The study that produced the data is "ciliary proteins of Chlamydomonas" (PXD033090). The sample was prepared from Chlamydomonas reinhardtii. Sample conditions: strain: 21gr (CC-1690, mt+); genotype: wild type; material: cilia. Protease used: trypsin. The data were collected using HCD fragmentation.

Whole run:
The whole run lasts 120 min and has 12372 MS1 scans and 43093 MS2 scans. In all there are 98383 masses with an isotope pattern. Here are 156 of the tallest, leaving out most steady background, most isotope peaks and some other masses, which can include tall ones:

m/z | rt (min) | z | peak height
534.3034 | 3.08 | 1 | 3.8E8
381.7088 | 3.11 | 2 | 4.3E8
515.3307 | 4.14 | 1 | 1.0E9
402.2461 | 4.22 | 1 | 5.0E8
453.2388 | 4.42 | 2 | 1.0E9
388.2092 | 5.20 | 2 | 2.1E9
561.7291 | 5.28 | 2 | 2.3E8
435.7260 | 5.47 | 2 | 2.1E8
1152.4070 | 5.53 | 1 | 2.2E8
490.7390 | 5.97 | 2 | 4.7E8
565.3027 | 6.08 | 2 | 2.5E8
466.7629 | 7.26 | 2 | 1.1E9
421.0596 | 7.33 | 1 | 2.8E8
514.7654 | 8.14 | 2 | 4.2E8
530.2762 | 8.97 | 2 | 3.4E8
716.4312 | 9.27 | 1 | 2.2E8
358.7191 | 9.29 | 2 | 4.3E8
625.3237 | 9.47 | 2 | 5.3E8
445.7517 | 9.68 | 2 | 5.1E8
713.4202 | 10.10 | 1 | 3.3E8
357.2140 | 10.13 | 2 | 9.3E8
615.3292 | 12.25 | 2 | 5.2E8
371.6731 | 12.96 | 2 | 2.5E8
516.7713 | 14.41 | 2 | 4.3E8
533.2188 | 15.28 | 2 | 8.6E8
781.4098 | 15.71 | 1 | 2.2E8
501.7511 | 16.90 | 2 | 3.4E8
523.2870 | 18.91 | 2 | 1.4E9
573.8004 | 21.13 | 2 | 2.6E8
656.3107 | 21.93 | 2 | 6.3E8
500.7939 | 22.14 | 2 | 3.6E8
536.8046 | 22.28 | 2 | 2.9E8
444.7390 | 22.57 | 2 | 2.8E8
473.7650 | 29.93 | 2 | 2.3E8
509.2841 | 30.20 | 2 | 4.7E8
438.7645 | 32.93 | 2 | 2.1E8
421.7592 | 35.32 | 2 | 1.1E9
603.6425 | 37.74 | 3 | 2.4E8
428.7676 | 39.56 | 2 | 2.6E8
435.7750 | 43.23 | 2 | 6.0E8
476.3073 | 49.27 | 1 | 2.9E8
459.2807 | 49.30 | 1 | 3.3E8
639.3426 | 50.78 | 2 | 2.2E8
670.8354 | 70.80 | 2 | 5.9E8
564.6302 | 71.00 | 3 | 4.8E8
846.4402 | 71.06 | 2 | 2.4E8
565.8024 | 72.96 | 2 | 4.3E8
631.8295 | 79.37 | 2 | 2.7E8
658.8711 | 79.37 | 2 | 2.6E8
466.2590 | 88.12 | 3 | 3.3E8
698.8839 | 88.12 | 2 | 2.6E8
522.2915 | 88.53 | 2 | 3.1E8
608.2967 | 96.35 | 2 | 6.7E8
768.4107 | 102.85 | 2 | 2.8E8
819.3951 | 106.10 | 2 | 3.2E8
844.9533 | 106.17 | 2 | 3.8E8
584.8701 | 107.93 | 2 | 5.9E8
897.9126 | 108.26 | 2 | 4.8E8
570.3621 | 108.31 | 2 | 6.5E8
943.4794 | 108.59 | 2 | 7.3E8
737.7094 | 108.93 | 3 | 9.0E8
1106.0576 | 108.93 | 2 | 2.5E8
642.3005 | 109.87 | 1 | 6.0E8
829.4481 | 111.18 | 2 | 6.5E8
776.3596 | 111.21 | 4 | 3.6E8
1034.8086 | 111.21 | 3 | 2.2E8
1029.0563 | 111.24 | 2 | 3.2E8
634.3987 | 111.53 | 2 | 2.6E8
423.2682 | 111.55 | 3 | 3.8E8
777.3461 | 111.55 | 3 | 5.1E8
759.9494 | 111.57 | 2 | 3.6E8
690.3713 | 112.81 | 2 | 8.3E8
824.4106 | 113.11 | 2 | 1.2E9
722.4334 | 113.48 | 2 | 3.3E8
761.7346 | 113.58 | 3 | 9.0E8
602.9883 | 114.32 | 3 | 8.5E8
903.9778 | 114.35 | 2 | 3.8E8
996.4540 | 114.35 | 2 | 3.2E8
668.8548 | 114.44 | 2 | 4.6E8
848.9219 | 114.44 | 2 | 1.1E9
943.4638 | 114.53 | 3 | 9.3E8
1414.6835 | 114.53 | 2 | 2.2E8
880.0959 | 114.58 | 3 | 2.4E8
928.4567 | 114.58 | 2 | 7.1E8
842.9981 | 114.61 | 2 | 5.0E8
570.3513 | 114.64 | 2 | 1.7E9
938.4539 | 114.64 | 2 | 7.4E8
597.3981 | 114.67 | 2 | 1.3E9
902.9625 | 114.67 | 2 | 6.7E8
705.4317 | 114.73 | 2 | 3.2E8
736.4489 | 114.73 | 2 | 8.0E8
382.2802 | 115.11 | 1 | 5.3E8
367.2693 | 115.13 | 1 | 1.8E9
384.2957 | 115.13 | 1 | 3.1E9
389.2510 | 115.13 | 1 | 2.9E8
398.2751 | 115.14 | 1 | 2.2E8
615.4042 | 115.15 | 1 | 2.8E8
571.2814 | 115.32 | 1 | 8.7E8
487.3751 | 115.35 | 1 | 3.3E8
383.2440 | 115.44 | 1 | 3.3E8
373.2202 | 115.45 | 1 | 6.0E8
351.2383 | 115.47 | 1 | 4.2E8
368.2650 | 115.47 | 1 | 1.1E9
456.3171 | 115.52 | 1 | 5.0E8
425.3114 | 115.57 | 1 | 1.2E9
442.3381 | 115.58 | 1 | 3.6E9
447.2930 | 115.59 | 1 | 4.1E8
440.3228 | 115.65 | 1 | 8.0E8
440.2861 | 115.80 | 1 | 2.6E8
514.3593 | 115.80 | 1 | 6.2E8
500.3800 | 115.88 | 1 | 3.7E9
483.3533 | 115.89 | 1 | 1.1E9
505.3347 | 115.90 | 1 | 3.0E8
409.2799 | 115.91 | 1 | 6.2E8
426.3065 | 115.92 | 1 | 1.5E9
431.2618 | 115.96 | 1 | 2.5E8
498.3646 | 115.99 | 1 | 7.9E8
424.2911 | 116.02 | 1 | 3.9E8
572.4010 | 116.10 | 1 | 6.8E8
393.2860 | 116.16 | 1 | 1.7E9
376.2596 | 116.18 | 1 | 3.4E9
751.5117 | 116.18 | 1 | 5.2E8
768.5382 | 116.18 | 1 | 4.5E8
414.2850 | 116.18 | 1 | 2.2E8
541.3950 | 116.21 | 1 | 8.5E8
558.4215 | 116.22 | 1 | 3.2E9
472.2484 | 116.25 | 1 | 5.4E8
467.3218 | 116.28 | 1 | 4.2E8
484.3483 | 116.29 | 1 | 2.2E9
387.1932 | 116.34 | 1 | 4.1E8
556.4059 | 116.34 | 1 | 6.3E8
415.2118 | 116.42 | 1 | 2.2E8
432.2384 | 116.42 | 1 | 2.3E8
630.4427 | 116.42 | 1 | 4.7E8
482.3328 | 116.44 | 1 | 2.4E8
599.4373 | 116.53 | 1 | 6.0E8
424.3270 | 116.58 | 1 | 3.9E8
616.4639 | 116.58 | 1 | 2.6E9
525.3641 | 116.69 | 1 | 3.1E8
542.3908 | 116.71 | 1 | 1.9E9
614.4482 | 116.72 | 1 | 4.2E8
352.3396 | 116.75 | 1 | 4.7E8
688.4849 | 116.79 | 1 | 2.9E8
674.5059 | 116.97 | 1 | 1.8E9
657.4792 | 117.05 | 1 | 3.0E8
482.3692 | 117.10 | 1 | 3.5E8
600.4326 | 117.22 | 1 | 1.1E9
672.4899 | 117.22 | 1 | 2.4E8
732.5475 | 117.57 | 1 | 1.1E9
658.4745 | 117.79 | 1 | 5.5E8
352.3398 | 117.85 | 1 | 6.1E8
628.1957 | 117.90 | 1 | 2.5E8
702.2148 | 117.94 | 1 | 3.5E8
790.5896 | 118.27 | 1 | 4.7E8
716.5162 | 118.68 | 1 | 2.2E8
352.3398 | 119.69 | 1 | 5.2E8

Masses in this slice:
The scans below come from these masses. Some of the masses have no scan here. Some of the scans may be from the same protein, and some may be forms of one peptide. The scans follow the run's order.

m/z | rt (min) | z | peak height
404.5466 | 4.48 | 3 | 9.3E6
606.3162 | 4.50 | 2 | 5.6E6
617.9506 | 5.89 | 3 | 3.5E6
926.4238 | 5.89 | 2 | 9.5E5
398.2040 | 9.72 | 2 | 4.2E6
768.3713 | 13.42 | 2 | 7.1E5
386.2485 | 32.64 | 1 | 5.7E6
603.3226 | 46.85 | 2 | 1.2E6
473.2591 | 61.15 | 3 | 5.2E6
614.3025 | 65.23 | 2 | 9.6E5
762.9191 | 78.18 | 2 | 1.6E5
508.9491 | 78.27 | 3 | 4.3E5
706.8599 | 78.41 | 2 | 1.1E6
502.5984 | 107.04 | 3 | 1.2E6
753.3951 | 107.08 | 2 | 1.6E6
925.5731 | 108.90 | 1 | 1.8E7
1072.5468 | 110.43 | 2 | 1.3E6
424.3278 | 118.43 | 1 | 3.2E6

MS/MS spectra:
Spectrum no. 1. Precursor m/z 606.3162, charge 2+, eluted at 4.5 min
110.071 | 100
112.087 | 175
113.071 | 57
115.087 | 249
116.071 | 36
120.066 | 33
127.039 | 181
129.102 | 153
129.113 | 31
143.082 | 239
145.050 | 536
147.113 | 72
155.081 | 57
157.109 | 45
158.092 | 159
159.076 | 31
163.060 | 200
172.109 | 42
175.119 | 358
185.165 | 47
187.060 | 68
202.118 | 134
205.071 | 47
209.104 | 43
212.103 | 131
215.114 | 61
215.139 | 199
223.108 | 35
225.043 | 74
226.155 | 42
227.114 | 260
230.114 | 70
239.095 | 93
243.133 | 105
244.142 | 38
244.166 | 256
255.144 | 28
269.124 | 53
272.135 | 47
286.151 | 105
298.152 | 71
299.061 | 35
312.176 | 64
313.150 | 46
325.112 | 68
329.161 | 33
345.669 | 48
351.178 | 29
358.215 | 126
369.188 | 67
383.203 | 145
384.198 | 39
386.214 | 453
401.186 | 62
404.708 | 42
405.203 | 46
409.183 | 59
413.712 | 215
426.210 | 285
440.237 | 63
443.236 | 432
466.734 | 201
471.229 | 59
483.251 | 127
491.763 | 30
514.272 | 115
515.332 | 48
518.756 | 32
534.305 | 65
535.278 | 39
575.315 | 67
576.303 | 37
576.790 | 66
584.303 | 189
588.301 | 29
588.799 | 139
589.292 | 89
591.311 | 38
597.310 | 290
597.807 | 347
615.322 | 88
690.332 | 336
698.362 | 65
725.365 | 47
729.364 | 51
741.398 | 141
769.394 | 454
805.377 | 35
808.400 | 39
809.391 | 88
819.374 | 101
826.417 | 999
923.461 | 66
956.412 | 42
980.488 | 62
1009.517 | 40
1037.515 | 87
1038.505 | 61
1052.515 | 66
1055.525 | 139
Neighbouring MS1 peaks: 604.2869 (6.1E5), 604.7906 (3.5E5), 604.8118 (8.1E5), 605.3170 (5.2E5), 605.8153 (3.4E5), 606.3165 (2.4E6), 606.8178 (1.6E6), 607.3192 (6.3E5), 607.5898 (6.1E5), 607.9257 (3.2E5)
Assigned peaks:
112.087  imm. R-17
115.087  a2
129.113  imm. R
143.082  b2
155.081  internal PG
157.109  y1-18
158.092  y1-17
159.076  internal AS
175.119  y1
202.118  a3
212.103  b3-18
215.114  y2-17
230.114  b3
244.142  internal SR
269.124  internal PGGG
272.135  y3-17
313.150  internal PNT
329.161  y4-17
369.188  b4-17
386.214  b4
404.708  y9-18^2+
405.203  y9-17^2+
413.712  y9^2+
426.210  y5-17
443.236  y5
483.251  y10-17^2+
491.763  y10^2+
514.272  y6
535.278  y11^2+
597.310  b6
597.807  precursor-17^2+
615.322  y7
698.362  b7
729.364  y8
741.398  a8
769.394  b8
808.400  y9-18
809.391  y9-17
826.417  y9
923.461  b10
980.488  b11
1009.517  a12
1037.515  b12
1052.515  y11-17
Best hit: AASRPNTAPGGGR (confidence 99%)

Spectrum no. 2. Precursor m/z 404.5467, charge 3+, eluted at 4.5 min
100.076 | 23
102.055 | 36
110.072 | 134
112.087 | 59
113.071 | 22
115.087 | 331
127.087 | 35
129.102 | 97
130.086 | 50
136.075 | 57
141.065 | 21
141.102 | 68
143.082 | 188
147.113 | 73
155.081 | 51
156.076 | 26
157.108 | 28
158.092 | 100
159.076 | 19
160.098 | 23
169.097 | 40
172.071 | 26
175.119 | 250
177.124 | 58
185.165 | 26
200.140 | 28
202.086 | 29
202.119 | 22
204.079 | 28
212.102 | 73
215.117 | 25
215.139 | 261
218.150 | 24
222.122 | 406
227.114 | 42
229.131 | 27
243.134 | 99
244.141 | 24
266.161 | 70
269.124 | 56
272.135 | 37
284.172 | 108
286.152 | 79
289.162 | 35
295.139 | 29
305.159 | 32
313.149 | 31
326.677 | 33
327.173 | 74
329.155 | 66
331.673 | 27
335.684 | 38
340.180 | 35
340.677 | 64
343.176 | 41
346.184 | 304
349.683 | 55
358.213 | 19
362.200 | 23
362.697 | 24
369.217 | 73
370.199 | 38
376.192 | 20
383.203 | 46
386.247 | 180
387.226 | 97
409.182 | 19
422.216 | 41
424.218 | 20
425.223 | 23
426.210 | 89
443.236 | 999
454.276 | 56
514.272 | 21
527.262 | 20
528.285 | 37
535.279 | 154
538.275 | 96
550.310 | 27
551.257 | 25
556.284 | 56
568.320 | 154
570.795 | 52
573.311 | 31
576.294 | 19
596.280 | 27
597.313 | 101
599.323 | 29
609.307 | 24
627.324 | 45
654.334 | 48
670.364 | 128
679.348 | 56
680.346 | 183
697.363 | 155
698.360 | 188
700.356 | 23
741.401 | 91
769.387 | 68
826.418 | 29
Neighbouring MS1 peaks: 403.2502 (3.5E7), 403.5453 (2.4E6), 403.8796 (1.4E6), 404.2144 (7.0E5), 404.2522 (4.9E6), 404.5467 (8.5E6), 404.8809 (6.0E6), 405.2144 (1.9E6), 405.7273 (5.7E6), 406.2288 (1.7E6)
Same neutral mass as scan 1, in a different charge state and at about the same time. Shared peaks include that scan's b2, b6, b7, y1, y5, y6, y9 and y11^2+.
Assigned peaks:
112.087  imm. R-17
115.087  a2
127.087  internal PG-28
141.065  internal AS-18
141.102  internal AP-28
143.082  b2
155.081  internal PG
157.108  y1-18
158.092  y1-17
159.076  internal AS
169.097  internal AP
172.071  internal GGG
175.119  y1
202.119  a3
212.102  b3-18
215.117  y2-17
222.122  y5^2+
244.141  internal SR
269.124  internal PGGG
272.135  y3-17
289.162  y3
295.139  internal PNT-18
313.149  internal PNT
329.155  y4-17
340.677  b7-18^2+
346.184  y4
349.683  b7^2+
426.210  y5-17
443.236  y5
514.272  y6
535.279  y11^2+
570.795  y12^2+
597.313  b6
670.364  a7
680.346  b7-18
698.360  b7
826.418  y9
Best hit: AASRPNTAPGGGR (confidence 99%)

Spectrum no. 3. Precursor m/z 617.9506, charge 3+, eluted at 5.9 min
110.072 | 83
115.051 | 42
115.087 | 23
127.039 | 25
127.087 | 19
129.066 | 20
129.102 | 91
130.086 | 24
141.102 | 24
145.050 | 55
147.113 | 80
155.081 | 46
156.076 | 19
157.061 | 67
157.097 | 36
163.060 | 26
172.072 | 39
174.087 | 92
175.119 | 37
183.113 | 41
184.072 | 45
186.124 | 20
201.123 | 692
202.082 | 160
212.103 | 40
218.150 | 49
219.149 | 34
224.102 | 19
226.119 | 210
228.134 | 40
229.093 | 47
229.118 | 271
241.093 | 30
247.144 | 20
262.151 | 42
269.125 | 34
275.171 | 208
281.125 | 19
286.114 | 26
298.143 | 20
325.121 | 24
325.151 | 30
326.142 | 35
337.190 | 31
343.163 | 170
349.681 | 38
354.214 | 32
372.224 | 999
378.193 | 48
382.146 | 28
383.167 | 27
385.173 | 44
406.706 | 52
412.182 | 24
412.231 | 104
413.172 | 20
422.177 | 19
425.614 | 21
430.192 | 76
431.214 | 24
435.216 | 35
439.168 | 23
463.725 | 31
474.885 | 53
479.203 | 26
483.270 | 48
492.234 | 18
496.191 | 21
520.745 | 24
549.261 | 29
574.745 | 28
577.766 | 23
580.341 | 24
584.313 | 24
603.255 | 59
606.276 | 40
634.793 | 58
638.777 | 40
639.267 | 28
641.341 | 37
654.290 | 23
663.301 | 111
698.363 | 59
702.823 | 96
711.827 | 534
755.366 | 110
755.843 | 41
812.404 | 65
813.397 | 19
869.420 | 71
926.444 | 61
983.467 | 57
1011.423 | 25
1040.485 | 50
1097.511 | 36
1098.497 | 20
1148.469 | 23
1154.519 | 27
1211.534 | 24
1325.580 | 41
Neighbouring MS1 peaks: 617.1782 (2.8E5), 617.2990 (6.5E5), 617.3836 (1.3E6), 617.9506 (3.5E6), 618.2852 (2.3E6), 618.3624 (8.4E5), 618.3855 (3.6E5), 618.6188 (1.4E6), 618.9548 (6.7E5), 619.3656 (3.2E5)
Assigned peaks:
110.072  imm. H
115.051  internal GG
127.087  internal PG-28
129.066  internal GA
129.102  y1-18
130.086  y1-17
147.113  y1
155.081  internal PG
172.072  internal GGG
174.087  internal NS-28
184.072  internal NS-18
201.123  a2
202.082  internal NS
212.103  internal PGG
218.150  y2
228.134  internal LN
229.093  internal GGGG
229.118  b2
269.125  internal PGGG
275.171  y3
325.151  b3-18
343.163  b3
349.681  y8^2+
378.193  y9^2+
383.167  internal PGGGGG
406.706  y10^2+
412.182  b4-18
412.231  y4
413.172  b4-17
430.192  b4
435.216  y11^2+
463.725  y12^2+
483.270  y5
492.234  y13^2+
520.745  y14^2+
549.261  y15^2+
577.766  y16^2+
584.313  y6
606.276  y17^2+
634.793  y18^2+
641.341  y7
654.290  y19-18^2+
663.301  y19^2+
698.363  y8
702.823  y20-18^2+
711.827  y20^2+
755.366  y9
812.404  y10
869.420  y11
926.444  y12
983.467  y13
1040.485  y14
1097.511  y15
1154.519  y16
1211.534  y17
1325.580  y19
Best hit: DLNSPGGGGGGGGGGGGGTAHGAK (confidence 99%)

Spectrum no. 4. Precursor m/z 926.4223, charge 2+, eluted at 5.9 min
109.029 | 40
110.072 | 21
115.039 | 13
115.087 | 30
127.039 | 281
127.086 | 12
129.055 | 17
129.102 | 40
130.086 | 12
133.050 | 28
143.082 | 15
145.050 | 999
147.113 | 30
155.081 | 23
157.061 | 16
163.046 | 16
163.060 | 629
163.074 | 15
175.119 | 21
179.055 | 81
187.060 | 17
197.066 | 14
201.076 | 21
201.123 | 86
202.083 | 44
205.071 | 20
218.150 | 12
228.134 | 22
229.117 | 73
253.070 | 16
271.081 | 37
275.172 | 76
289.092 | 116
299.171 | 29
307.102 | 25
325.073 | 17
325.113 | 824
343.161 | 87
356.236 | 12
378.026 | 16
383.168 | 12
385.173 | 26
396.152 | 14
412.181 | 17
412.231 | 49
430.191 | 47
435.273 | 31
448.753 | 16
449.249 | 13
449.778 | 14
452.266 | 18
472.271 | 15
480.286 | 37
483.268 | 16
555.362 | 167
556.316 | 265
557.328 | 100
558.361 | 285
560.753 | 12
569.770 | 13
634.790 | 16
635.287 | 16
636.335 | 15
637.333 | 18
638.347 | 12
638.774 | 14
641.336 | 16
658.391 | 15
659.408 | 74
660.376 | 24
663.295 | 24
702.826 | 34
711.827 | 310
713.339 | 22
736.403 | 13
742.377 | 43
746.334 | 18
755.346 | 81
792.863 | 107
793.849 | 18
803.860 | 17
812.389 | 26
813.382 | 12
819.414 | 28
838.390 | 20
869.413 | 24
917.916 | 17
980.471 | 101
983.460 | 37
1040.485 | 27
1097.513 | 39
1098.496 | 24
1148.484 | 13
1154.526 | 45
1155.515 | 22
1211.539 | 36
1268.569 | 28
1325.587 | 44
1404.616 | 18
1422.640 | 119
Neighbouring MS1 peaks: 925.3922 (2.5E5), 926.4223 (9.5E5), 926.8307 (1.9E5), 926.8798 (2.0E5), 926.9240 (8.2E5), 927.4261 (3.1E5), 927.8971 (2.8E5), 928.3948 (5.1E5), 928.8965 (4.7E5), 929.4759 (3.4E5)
The same neutral mass as scan 3, at another charge and at about the same time. Shared peaks include scan 3's y14, y15, y16, y17, y18^2+, y19, y19^2+ and y20^2+.
Assigned peaks:
110.072  imm. H
129.102  y1-18
130.086  y1-17
147.113  y1
201.123  a2
218.150  y2
229.117  b2
275.172  y3
343.161  b3
383.168  internal PGGGGG
412.181  b4-18
412.231  y4
430.191  b4
483.268  y5
634.790  y18^2+
635.287  y18^2+ 13C
641.336  y7
663.295  y19^2+
702.826  y20-18^2+
711.827  y20^2+
746.334  y21-18^2+
803.860  y22-17^2+
812.389  y10
869.413  y11
917.916  precursor-17^2+
983.460  y13
1040.485  y14
1097.513  y15
1154.526  y16
1211.539  y17
1268.569  y18
1325.587  y19
1404.616  y20-18
1422.640  y20
Best hit: DLNSPGGGGGGGGGGGGGTAHGAK (confidence 99%)

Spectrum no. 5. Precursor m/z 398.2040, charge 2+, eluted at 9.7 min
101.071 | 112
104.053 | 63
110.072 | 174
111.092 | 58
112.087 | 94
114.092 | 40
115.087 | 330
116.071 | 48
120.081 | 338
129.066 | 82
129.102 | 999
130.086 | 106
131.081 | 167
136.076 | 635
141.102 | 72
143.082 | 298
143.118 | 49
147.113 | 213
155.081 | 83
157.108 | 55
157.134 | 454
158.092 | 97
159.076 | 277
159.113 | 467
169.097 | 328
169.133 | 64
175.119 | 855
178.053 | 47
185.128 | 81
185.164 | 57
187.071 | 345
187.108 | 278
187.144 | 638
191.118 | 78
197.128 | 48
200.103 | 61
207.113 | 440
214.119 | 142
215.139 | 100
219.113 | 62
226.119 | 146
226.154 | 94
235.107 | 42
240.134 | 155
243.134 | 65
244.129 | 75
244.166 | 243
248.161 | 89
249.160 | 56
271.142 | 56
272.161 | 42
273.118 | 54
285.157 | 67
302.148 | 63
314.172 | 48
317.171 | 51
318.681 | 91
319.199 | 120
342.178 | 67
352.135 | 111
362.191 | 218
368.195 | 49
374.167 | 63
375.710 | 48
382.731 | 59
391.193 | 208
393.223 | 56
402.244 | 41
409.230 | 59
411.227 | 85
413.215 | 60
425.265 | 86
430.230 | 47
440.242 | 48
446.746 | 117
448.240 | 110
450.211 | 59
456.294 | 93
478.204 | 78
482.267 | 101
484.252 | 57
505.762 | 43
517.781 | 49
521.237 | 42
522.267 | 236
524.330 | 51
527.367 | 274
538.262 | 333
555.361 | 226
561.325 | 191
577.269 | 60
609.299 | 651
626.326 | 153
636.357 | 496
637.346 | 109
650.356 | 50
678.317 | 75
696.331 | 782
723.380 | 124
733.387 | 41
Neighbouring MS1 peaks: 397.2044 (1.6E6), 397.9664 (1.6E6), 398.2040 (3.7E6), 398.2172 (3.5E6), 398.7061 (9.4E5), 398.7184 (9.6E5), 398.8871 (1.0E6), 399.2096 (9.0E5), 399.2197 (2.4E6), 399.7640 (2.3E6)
Assigned peaks:
112.087  imm. R-17
120.081  imm. F
157.108  y1-18
158.092  y1-17
159.113  a2
169.097  b2-18
175.119  y1
187.108  b2
240.134  b3-18
273.118  y2-17
374.167  y3-17
391.193  y3
521.237  y4-17
538.262  y4
609.299  y5
678.317  y6-18
696.331  y6
Best hit: VSAFTDR (confidence 99%)

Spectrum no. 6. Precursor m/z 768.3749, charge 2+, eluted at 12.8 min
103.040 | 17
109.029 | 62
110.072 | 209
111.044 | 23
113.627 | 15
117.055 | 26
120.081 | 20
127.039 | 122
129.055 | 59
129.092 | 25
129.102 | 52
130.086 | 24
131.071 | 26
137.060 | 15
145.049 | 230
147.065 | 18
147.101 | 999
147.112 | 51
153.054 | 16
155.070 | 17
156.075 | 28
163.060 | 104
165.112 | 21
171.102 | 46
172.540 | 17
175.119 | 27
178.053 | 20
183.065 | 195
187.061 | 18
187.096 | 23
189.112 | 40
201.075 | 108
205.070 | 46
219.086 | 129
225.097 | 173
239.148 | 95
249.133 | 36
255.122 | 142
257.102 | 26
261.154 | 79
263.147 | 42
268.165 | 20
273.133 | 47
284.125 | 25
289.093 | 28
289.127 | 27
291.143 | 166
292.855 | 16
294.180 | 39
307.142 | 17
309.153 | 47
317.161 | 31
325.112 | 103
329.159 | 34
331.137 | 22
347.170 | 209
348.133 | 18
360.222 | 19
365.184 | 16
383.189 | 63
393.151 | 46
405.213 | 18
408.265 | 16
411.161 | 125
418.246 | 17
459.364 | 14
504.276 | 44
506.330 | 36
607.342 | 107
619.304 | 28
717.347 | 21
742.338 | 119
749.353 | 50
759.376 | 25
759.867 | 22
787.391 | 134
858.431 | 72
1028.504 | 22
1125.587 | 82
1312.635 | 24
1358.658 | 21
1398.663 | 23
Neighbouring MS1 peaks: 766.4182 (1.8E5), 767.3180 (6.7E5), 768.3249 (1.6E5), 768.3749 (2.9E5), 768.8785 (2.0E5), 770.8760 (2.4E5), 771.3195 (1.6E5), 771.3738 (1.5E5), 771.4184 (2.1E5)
Assigned peaks:
110.072  imm. H
129.102  y1-18
130.086  y1-17
147.112  y1
225.097  b2
261.154  y3
268.165  internal PAV
284.125  internal GEP
360.222  y4
393.151  b4-18
411.161  b4
504.276  y6
619.304  y7
749.353  b8
759.376  precursor-18^2+
759.867  precursor-17^2+
787.391  y9
858.431  y10
1125.587  y13
1398.663  y16
Best hit: HSGEPAVAPADSGVGGK (confidence 99%)

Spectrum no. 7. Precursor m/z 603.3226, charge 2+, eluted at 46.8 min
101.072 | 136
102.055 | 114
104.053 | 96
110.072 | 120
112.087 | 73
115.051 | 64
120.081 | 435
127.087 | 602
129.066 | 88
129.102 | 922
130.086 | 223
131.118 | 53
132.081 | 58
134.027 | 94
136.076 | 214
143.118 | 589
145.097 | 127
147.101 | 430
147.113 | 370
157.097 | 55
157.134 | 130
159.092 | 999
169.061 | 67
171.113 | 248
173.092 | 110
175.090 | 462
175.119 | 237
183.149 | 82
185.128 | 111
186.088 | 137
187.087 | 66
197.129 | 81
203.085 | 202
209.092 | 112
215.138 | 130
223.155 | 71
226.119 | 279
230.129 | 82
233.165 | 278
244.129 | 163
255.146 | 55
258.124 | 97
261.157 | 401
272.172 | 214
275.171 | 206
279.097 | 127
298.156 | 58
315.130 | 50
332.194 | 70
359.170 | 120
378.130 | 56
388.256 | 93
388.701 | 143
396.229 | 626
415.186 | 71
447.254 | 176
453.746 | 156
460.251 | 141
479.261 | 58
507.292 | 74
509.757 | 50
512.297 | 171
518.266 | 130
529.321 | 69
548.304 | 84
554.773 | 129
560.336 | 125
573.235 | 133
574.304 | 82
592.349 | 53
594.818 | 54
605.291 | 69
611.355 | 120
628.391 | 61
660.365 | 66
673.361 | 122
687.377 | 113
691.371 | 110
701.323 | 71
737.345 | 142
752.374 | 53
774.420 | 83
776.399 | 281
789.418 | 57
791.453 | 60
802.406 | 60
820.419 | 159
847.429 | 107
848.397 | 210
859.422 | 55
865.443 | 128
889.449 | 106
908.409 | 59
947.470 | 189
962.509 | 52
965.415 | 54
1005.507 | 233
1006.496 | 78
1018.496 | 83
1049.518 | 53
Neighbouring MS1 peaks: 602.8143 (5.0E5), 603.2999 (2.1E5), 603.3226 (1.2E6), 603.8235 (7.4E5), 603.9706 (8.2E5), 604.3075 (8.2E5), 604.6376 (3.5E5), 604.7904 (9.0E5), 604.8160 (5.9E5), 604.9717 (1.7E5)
Assigned peaks:
120.081  imm. F
129.102  y1-18
130.086  y1-17
147.113  y1
226.119  b2-18
244.129  b2
261.157  y2
332.194  y3
479.261  y4
592.349  y5
594.818  precursor-17^2+
752.374  y6
865.443  y7
962.509  y8
Best hit: DKPIC(cam)IFANK (confidence 90%)
Looks chimeric with: VGWKDDFVNK (2+, m/z 604.31): b2 157.097, y4 507.292, b6 701.323, y6 737.345, b7 848.397

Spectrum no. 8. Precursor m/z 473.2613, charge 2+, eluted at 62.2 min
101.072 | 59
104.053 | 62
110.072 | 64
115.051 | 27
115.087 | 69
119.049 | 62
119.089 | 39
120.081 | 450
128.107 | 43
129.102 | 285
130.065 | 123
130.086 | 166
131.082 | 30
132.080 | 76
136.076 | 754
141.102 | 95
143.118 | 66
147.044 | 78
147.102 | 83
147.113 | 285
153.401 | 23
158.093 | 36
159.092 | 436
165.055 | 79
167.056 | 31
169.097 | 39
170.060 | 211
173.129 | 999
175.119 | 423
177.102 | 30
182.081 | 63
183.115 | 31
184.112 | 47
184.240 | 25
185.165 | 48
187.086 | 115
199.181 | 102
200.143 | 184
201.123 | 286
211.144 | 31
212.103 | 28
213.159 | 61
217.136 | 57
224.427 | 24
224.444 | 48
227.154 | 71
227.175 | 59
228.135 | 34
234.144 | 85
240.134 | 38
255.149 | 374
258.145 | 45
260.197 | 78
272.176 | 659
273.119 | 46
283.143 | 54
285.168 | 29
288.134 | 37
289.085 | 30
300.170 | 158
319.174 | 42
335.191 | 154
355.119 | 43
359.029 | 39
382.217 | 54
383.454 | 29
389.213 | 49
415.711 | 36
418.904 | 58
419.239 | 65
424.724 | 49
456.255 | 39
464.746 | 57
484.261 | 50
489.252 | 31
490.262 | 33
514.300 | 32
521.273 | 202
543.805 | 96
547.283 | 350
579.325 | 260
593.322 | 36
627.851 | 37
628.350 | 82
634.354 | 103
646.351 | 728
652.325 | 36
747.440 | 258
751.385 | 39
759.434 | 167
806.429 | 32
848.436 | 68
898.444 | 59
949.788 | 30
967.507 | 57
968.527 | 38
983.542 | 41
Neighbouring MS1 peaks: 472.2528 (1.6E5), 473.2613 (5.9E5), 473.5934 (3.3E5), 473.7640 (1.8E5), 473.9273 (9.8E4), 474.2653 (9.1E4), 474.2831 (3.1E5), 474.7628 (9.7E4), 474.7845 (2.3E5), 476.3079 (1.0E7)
Assigned peaks:
158.093  y1-17
159.092  imm. W
175.119  y1
240.134  internal VGT-18
258.145  internal VGT
272.176  a2
273.119  y2-17
300.170  b2
389.213  y3
456.255  b4
464.746  precursor-17^2+
490.262  y4
547.283  y5
646.351  y6
759.434  y7
Best hit: WLVGTVDR (confidence 99%)

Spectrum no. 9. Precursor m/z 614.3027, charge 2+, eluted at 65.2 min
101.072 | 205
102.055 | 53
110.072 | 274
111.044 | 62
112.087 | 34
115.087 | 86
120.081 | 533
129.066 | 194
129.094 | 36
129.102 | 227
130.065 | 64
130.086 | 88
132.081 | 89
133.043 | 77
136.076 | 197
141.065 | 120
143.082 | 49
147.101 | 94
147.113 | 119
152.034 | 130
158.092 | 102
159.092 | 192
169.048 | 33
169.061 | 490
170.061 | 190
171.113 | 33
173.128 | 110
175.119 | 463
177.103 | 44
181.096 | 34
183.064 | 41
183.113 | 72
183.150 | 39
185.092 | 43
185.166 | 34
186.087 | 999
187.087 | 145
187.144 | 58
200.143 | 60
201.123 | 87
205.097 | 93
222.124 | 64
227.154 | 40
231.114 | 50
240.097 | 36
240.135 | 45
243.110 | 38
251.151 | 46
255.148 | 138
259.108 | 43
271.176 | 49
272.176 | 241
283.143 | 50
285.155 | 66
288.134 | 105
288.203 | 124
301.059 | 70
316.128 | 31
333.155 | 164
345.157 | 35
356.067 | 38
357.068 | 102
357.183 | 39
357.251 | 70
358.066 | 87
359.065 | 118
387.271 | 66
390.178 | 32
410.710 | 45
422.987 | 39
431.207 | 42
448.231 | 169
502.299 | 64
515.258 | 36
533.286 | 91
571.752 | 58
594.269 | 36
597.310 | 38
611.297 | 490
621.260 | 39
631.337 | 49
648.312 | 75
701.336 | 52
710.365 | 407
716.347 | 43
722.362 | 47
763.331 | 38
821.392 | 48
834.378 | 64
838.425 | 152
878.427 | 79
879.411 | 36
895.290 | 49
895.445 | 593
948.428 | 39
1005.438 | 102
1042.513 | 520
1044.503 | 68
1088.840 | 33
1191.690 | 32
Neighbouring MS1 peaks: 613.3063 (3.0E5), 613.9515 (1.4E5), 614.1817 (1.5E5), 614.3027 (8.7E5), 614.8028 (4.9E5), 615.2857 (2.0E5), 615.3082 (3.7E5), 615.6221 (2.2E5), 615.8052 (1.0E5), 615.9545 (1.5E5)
Assigned peaks:
101.072  imm. Q
112.087  imm. R-17
120.081  imm. F
133.043  imm. C(cam)
136.076  imm. Y
158.092  a2
169.061  b2-17
175.119  y1
177.103  internal FG-28
186.087  b2
205.097  internal FG
271.176  y2-17
285.155  internal GQV
288.203  y2
316.128  b3-17
333.155  b3
390.178  b4
431.207  y3-17
448.231  y3
594.269  y4-17
611.297  y4
710.365  y5
821.392  y6-17
838.425  y6
878.427  y7-17
895.445  y7
1042.513  y8
Best hit: GQFGQVYC(cam)IR (confidence 99%)

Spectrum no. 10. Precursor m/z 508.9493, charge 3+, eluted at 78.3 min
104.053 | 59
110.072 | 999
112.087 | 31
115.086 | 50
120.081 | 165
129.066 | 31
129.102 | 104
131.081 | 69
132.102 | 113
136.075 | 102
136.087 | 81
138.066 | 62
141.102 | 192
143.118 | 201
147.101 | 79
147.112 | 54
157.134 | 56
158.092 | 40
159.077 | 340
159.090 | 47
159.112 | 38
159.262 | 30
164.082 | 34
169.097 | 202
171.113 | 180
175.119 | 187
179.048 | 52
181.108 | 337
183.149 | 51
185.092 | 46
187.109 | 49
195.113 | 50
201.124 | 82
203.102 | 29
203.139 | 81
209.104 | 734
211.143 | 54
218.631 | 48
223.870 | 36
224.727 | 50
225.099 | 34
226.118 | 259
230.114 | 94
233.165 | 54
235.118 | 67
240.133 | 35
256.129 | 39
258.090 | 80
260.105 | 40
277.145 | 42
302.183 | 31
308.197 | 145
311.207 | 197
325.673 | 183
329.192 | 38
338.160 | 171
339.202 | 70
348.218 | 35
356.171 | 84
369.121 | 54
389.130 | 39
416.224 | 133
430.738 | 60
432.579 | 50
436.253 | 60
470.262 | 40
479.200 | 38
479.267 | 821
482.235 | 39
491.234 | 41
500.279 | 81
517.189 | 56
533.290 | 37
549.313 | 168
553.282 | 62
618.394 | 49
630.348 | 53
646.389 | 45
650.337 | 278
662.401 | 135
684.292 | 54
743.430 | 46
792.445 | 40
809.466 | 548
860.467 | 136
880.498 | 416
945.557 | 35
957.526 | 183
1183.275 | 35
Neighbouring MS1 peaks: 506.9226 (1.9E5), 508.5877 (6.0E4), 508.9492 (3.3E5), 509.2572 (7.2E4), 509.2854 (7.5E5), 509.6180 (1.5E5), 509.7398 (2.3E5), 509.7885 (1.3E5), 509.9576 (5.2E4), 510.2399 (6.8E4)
Assigned peaks:
110.072  imm. H
112.087  imm. R-17
131.081  a2
158.092  y1-17
159.077  b2
175.119  y1
226.118  internal GAP
230.114  b3
240.133  internal APA
277.145  y5^2+
308.197  internal LPP
325.673  y6^2+
329.192  y3
339.202  internal PAGL
416.224  y4
430.738  y8^2+
432.579  y13^3+
436.253  internal PAGLP
470.262  y9-18^2+
479.267  y9^2+
553.282  y5
650.337  y6
860.467  y8
957.526  y9
Best hit: TGAPAGLPPLPHSPGR (confidence 99%)

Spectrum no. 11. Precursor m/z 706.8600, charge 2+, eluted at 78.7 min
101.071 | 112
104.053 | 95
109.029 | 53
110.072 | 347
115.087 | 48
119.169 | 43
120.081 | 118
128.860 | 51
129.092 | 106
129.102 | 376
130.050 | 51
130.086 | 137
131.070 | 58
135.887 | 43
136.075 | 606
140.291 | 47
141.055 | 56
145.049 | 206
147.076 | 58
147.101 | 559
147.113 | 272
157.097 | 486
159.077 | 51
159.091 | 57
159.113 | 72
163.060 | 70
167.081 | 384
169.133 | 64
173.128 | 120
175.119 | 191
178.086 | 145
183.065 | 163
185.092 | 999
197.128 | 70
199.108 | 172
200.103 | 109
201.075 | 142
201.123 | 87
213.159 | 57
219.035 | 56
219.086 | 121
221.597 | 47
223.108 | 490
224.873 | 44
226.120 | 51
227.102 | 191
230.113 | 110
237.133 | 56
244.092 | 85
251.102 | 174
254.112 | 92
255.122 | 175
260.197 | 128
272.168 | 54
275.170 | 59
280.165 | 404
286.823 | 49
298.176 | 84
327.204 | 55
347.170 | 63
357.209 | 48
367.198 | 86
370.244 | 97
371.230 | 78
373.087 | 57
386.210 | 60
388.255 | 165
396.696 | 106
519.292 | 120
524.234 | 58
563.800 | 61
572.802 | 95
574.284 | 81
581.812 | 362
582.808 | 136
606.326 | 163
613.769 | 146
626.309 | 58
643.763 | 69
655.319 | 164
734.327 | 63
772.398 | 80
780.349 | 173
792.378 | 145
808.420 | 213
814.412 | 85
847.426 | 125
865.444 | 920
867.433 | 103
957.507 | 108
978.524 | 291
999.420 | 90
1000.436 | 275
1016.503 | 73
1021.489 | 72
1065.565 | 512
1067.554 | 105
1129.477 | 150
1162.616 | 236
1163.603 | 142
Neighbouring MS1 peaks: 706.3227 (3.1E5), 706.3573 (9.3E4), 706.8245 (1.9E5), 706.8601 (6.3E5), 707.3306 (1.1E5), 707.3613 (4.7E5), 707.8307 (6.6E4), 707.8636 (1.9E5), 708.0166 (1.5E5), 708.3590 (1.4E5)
Assigned peaks:
101.071  imm. Q
104.053  imm. M
129.102  y1-18
130.086  y1-17
136.075  imm. Y
147.113  y1
223.108  a2
251.102  b2
260.197  y2
280.165  internal PSL-18
298.176  internal PSL
370.244  y3-18
371.230  y3-17
388.255  y3
519.292  y4
572.802  y11-18^2+
581.812  y11^2+
606.326  y5
808.420  y7
847.426  y8-18
865.444  y8
978.524  y9
1065.565  y10
1162.616  y11
Best hit: YSPSLGTTSMQLK (confidence 99%)

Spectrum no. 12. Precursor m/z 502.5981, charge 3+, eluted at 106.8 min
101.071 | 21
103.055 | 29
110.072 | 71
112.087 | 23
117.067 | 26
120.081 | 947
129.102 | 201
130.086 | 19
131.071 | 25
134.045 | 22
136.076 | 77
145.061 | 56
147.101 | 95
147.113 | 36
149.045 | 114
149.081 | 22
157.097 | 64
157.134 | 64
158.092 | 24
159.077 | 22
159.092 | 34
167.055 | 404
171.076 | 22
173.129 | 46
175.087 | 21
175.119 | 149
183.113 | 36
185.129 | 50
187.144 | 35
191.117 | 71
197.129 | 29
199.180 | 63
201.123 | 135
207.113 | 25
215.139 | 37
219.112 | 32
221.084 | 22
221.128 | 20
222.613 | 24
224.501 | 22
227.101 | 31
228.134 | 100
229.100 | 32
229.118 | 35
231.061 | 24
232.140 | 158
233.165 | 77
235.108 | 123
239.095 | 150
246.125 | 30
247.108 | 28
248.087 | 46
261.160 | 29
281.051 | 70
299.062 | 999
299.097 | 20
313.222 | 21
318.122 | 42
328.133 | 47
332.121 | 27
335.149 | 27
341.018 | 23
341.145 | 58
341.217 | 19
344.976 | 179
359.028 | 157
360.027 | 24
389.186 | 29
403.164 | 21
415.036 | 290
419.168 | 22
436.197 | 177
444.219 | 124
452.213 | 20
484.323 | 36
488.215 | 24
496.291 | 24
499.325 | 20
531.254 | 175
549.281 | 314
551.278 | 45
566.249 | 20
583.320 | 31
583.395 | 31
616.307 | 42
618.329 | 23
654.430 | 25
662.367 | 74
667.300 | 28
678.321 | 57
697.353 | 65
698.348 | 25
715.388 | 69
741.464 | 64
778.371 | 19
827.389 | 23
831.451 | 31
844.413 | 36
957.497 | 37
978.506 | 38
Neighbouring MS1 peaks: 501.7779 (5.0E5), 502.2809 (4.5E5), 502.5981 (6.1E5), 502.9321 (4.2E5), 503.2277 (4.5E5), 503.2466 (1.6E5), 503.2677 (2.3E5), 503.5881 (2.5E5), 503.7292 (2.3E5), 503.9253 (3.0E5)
Assigned peaks:
112.087  imm. R-17
120.081  imm. F
158.092  y1-17
175.119  y1
201.123  a2
229.118  b2
318.122  y2-17
335.149  y2
341.145  internal PEN
419.168  y3-17
436.197  y3
488.215  internal PENF
549.281  y4
662.367  y5
697.353  b6
827.389  b7-17
844.413  b7
957.497  b8
Best hit: DIKPENFLLTC(cam)R (confidence 99%)

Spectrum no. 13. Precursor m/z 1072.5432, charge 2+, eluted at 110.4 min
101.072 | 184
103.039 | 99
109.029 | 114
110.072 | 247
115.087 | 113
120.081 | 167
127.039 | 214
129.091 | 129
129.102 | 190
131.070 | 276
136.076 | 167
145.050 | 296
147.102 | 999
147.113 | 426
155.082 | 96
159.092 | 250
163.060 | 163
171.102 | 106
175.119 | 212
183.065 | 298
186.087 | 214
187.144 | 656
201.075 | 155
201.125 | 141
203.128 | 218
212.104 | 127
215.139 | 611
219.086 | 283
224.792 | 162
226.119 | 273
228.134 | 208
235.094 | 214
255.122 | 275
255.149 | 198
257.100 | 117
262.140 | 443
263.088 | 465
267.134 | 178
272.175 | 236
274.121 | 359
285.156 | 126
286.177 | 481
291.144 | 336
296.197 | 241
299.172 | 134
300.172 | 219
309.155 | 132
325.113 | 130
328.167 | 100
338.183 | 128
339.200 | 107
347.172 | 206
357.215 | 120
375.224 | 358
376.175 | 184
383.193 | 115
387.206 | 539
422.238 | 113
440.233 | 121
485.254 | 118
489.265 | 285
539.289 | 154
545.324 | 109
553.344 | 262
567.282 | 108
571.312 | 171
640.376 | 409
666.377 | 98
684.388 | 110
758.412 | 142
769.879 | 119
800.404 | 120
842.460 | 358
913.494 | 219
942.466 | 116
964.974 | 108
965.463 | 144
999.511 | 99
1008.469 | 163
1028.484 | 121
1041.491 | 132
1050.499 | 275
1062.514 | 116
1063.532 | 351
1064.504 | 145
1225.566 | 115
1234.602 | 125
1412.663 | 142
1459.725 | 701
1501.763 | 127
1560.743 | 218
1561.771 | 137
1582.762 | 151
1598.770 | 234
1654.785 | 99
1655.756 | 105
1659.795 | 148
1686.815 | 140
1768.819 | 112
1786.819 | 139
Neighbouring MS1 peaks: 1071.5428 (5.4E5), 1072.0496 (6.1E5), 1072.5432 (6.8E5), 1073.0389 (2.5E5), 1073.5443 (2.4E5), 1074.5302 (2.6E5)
Assigned peaks:
101.072  imm. Q
136.076  imm. Y
159.092  imm. W
175.119  y1
272.175  a2
300.172  b2
485.254  b4
553.344  y5
567.282  y11^2+
640.376  y6
1062.514  y10
1063.532  precursor-18^2+
1234.602  y12
1459.725  y14
1560.743  y15
1768.819  b17-17
Best hit: WLGQVTPQTASYGDSPPALR (confidence 99%)

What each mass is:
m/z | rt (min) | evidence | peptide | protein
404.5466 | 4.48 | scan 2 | AASRPNTAPGGGR | Calmodulin (A0A2K3E512)
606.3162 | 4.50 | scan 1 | AASRPNTAPGGGR | Calmodulin (A0A2K3E512)
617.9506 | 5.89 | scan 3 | DLNSPGGGGGGGGGGGGGTAHGAK | Calmodulin (A0A2K3E512)
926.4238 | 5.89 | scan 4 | DLNSPGGGGGGGGGGGGGTAHGAK | Calmodulin (A0A2K3E512)
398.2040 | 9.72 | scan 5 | VSAFTDR | Calmodulin (A0A2K3E512)
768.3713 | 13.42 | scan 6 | HSGEPAVAPADSGVGGK | Calmodulin (A0A2K3E512)
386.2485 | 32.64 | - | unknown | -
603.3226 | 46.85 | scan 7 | DKPIC(cam)IFANK | ARL13
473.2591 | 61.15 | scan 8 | WLVGTVDR | ARL13
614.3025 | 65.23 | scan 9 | GQFGQVYC(cam)IR | Calmodulin (A0A2K3E512)
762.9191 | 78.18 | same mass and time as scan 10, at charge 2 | TGAPAGLPPLPHSPGR | Calmodulin (A0A2K3E512)
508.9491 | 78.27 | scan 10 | TGAPAGLPPLPHSPGR | Calmodulin (A0A2K3E512)
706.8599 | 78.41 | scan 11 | YSPSLGTTSMQLK | Calmodulin (A0A2K3E512)
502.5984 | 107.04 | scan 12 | DIKPENFLLTC(cam)R | Calmodulin (A0A2K3E512)
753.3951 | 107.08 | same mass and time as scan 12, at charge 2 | DIKPENFLLTC(cam)R | Calmodulin (A0A2K3E512)
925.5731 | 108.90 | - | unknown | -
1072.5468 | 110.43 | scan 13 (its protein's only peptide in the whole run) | WLGQVTPQTASYGDSPPALR | EF-hand domain-containing protein (A0A2K3D1D4) (rests on one peptide)
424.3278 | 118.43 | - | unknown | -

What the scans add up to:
- Scans 1, 2, 3, 4, 5, 6, 9, 10, 11 and 12: 8 peptides of Calmodulin (CHLRE_01g003524v5, A0A2K3E512). These scans cover residues 23-39, 89-95, 110-133, 175-184, 289-300, 426-438, 456-471 and 651-663 of its 733 residues.
- Scans 7 and 8: 2 peptides of ADP-ribosylation factor-like protein 13B (ARL13, A8INQ0). These scans cover residues 120-129 and 179-186 of its 527 residues.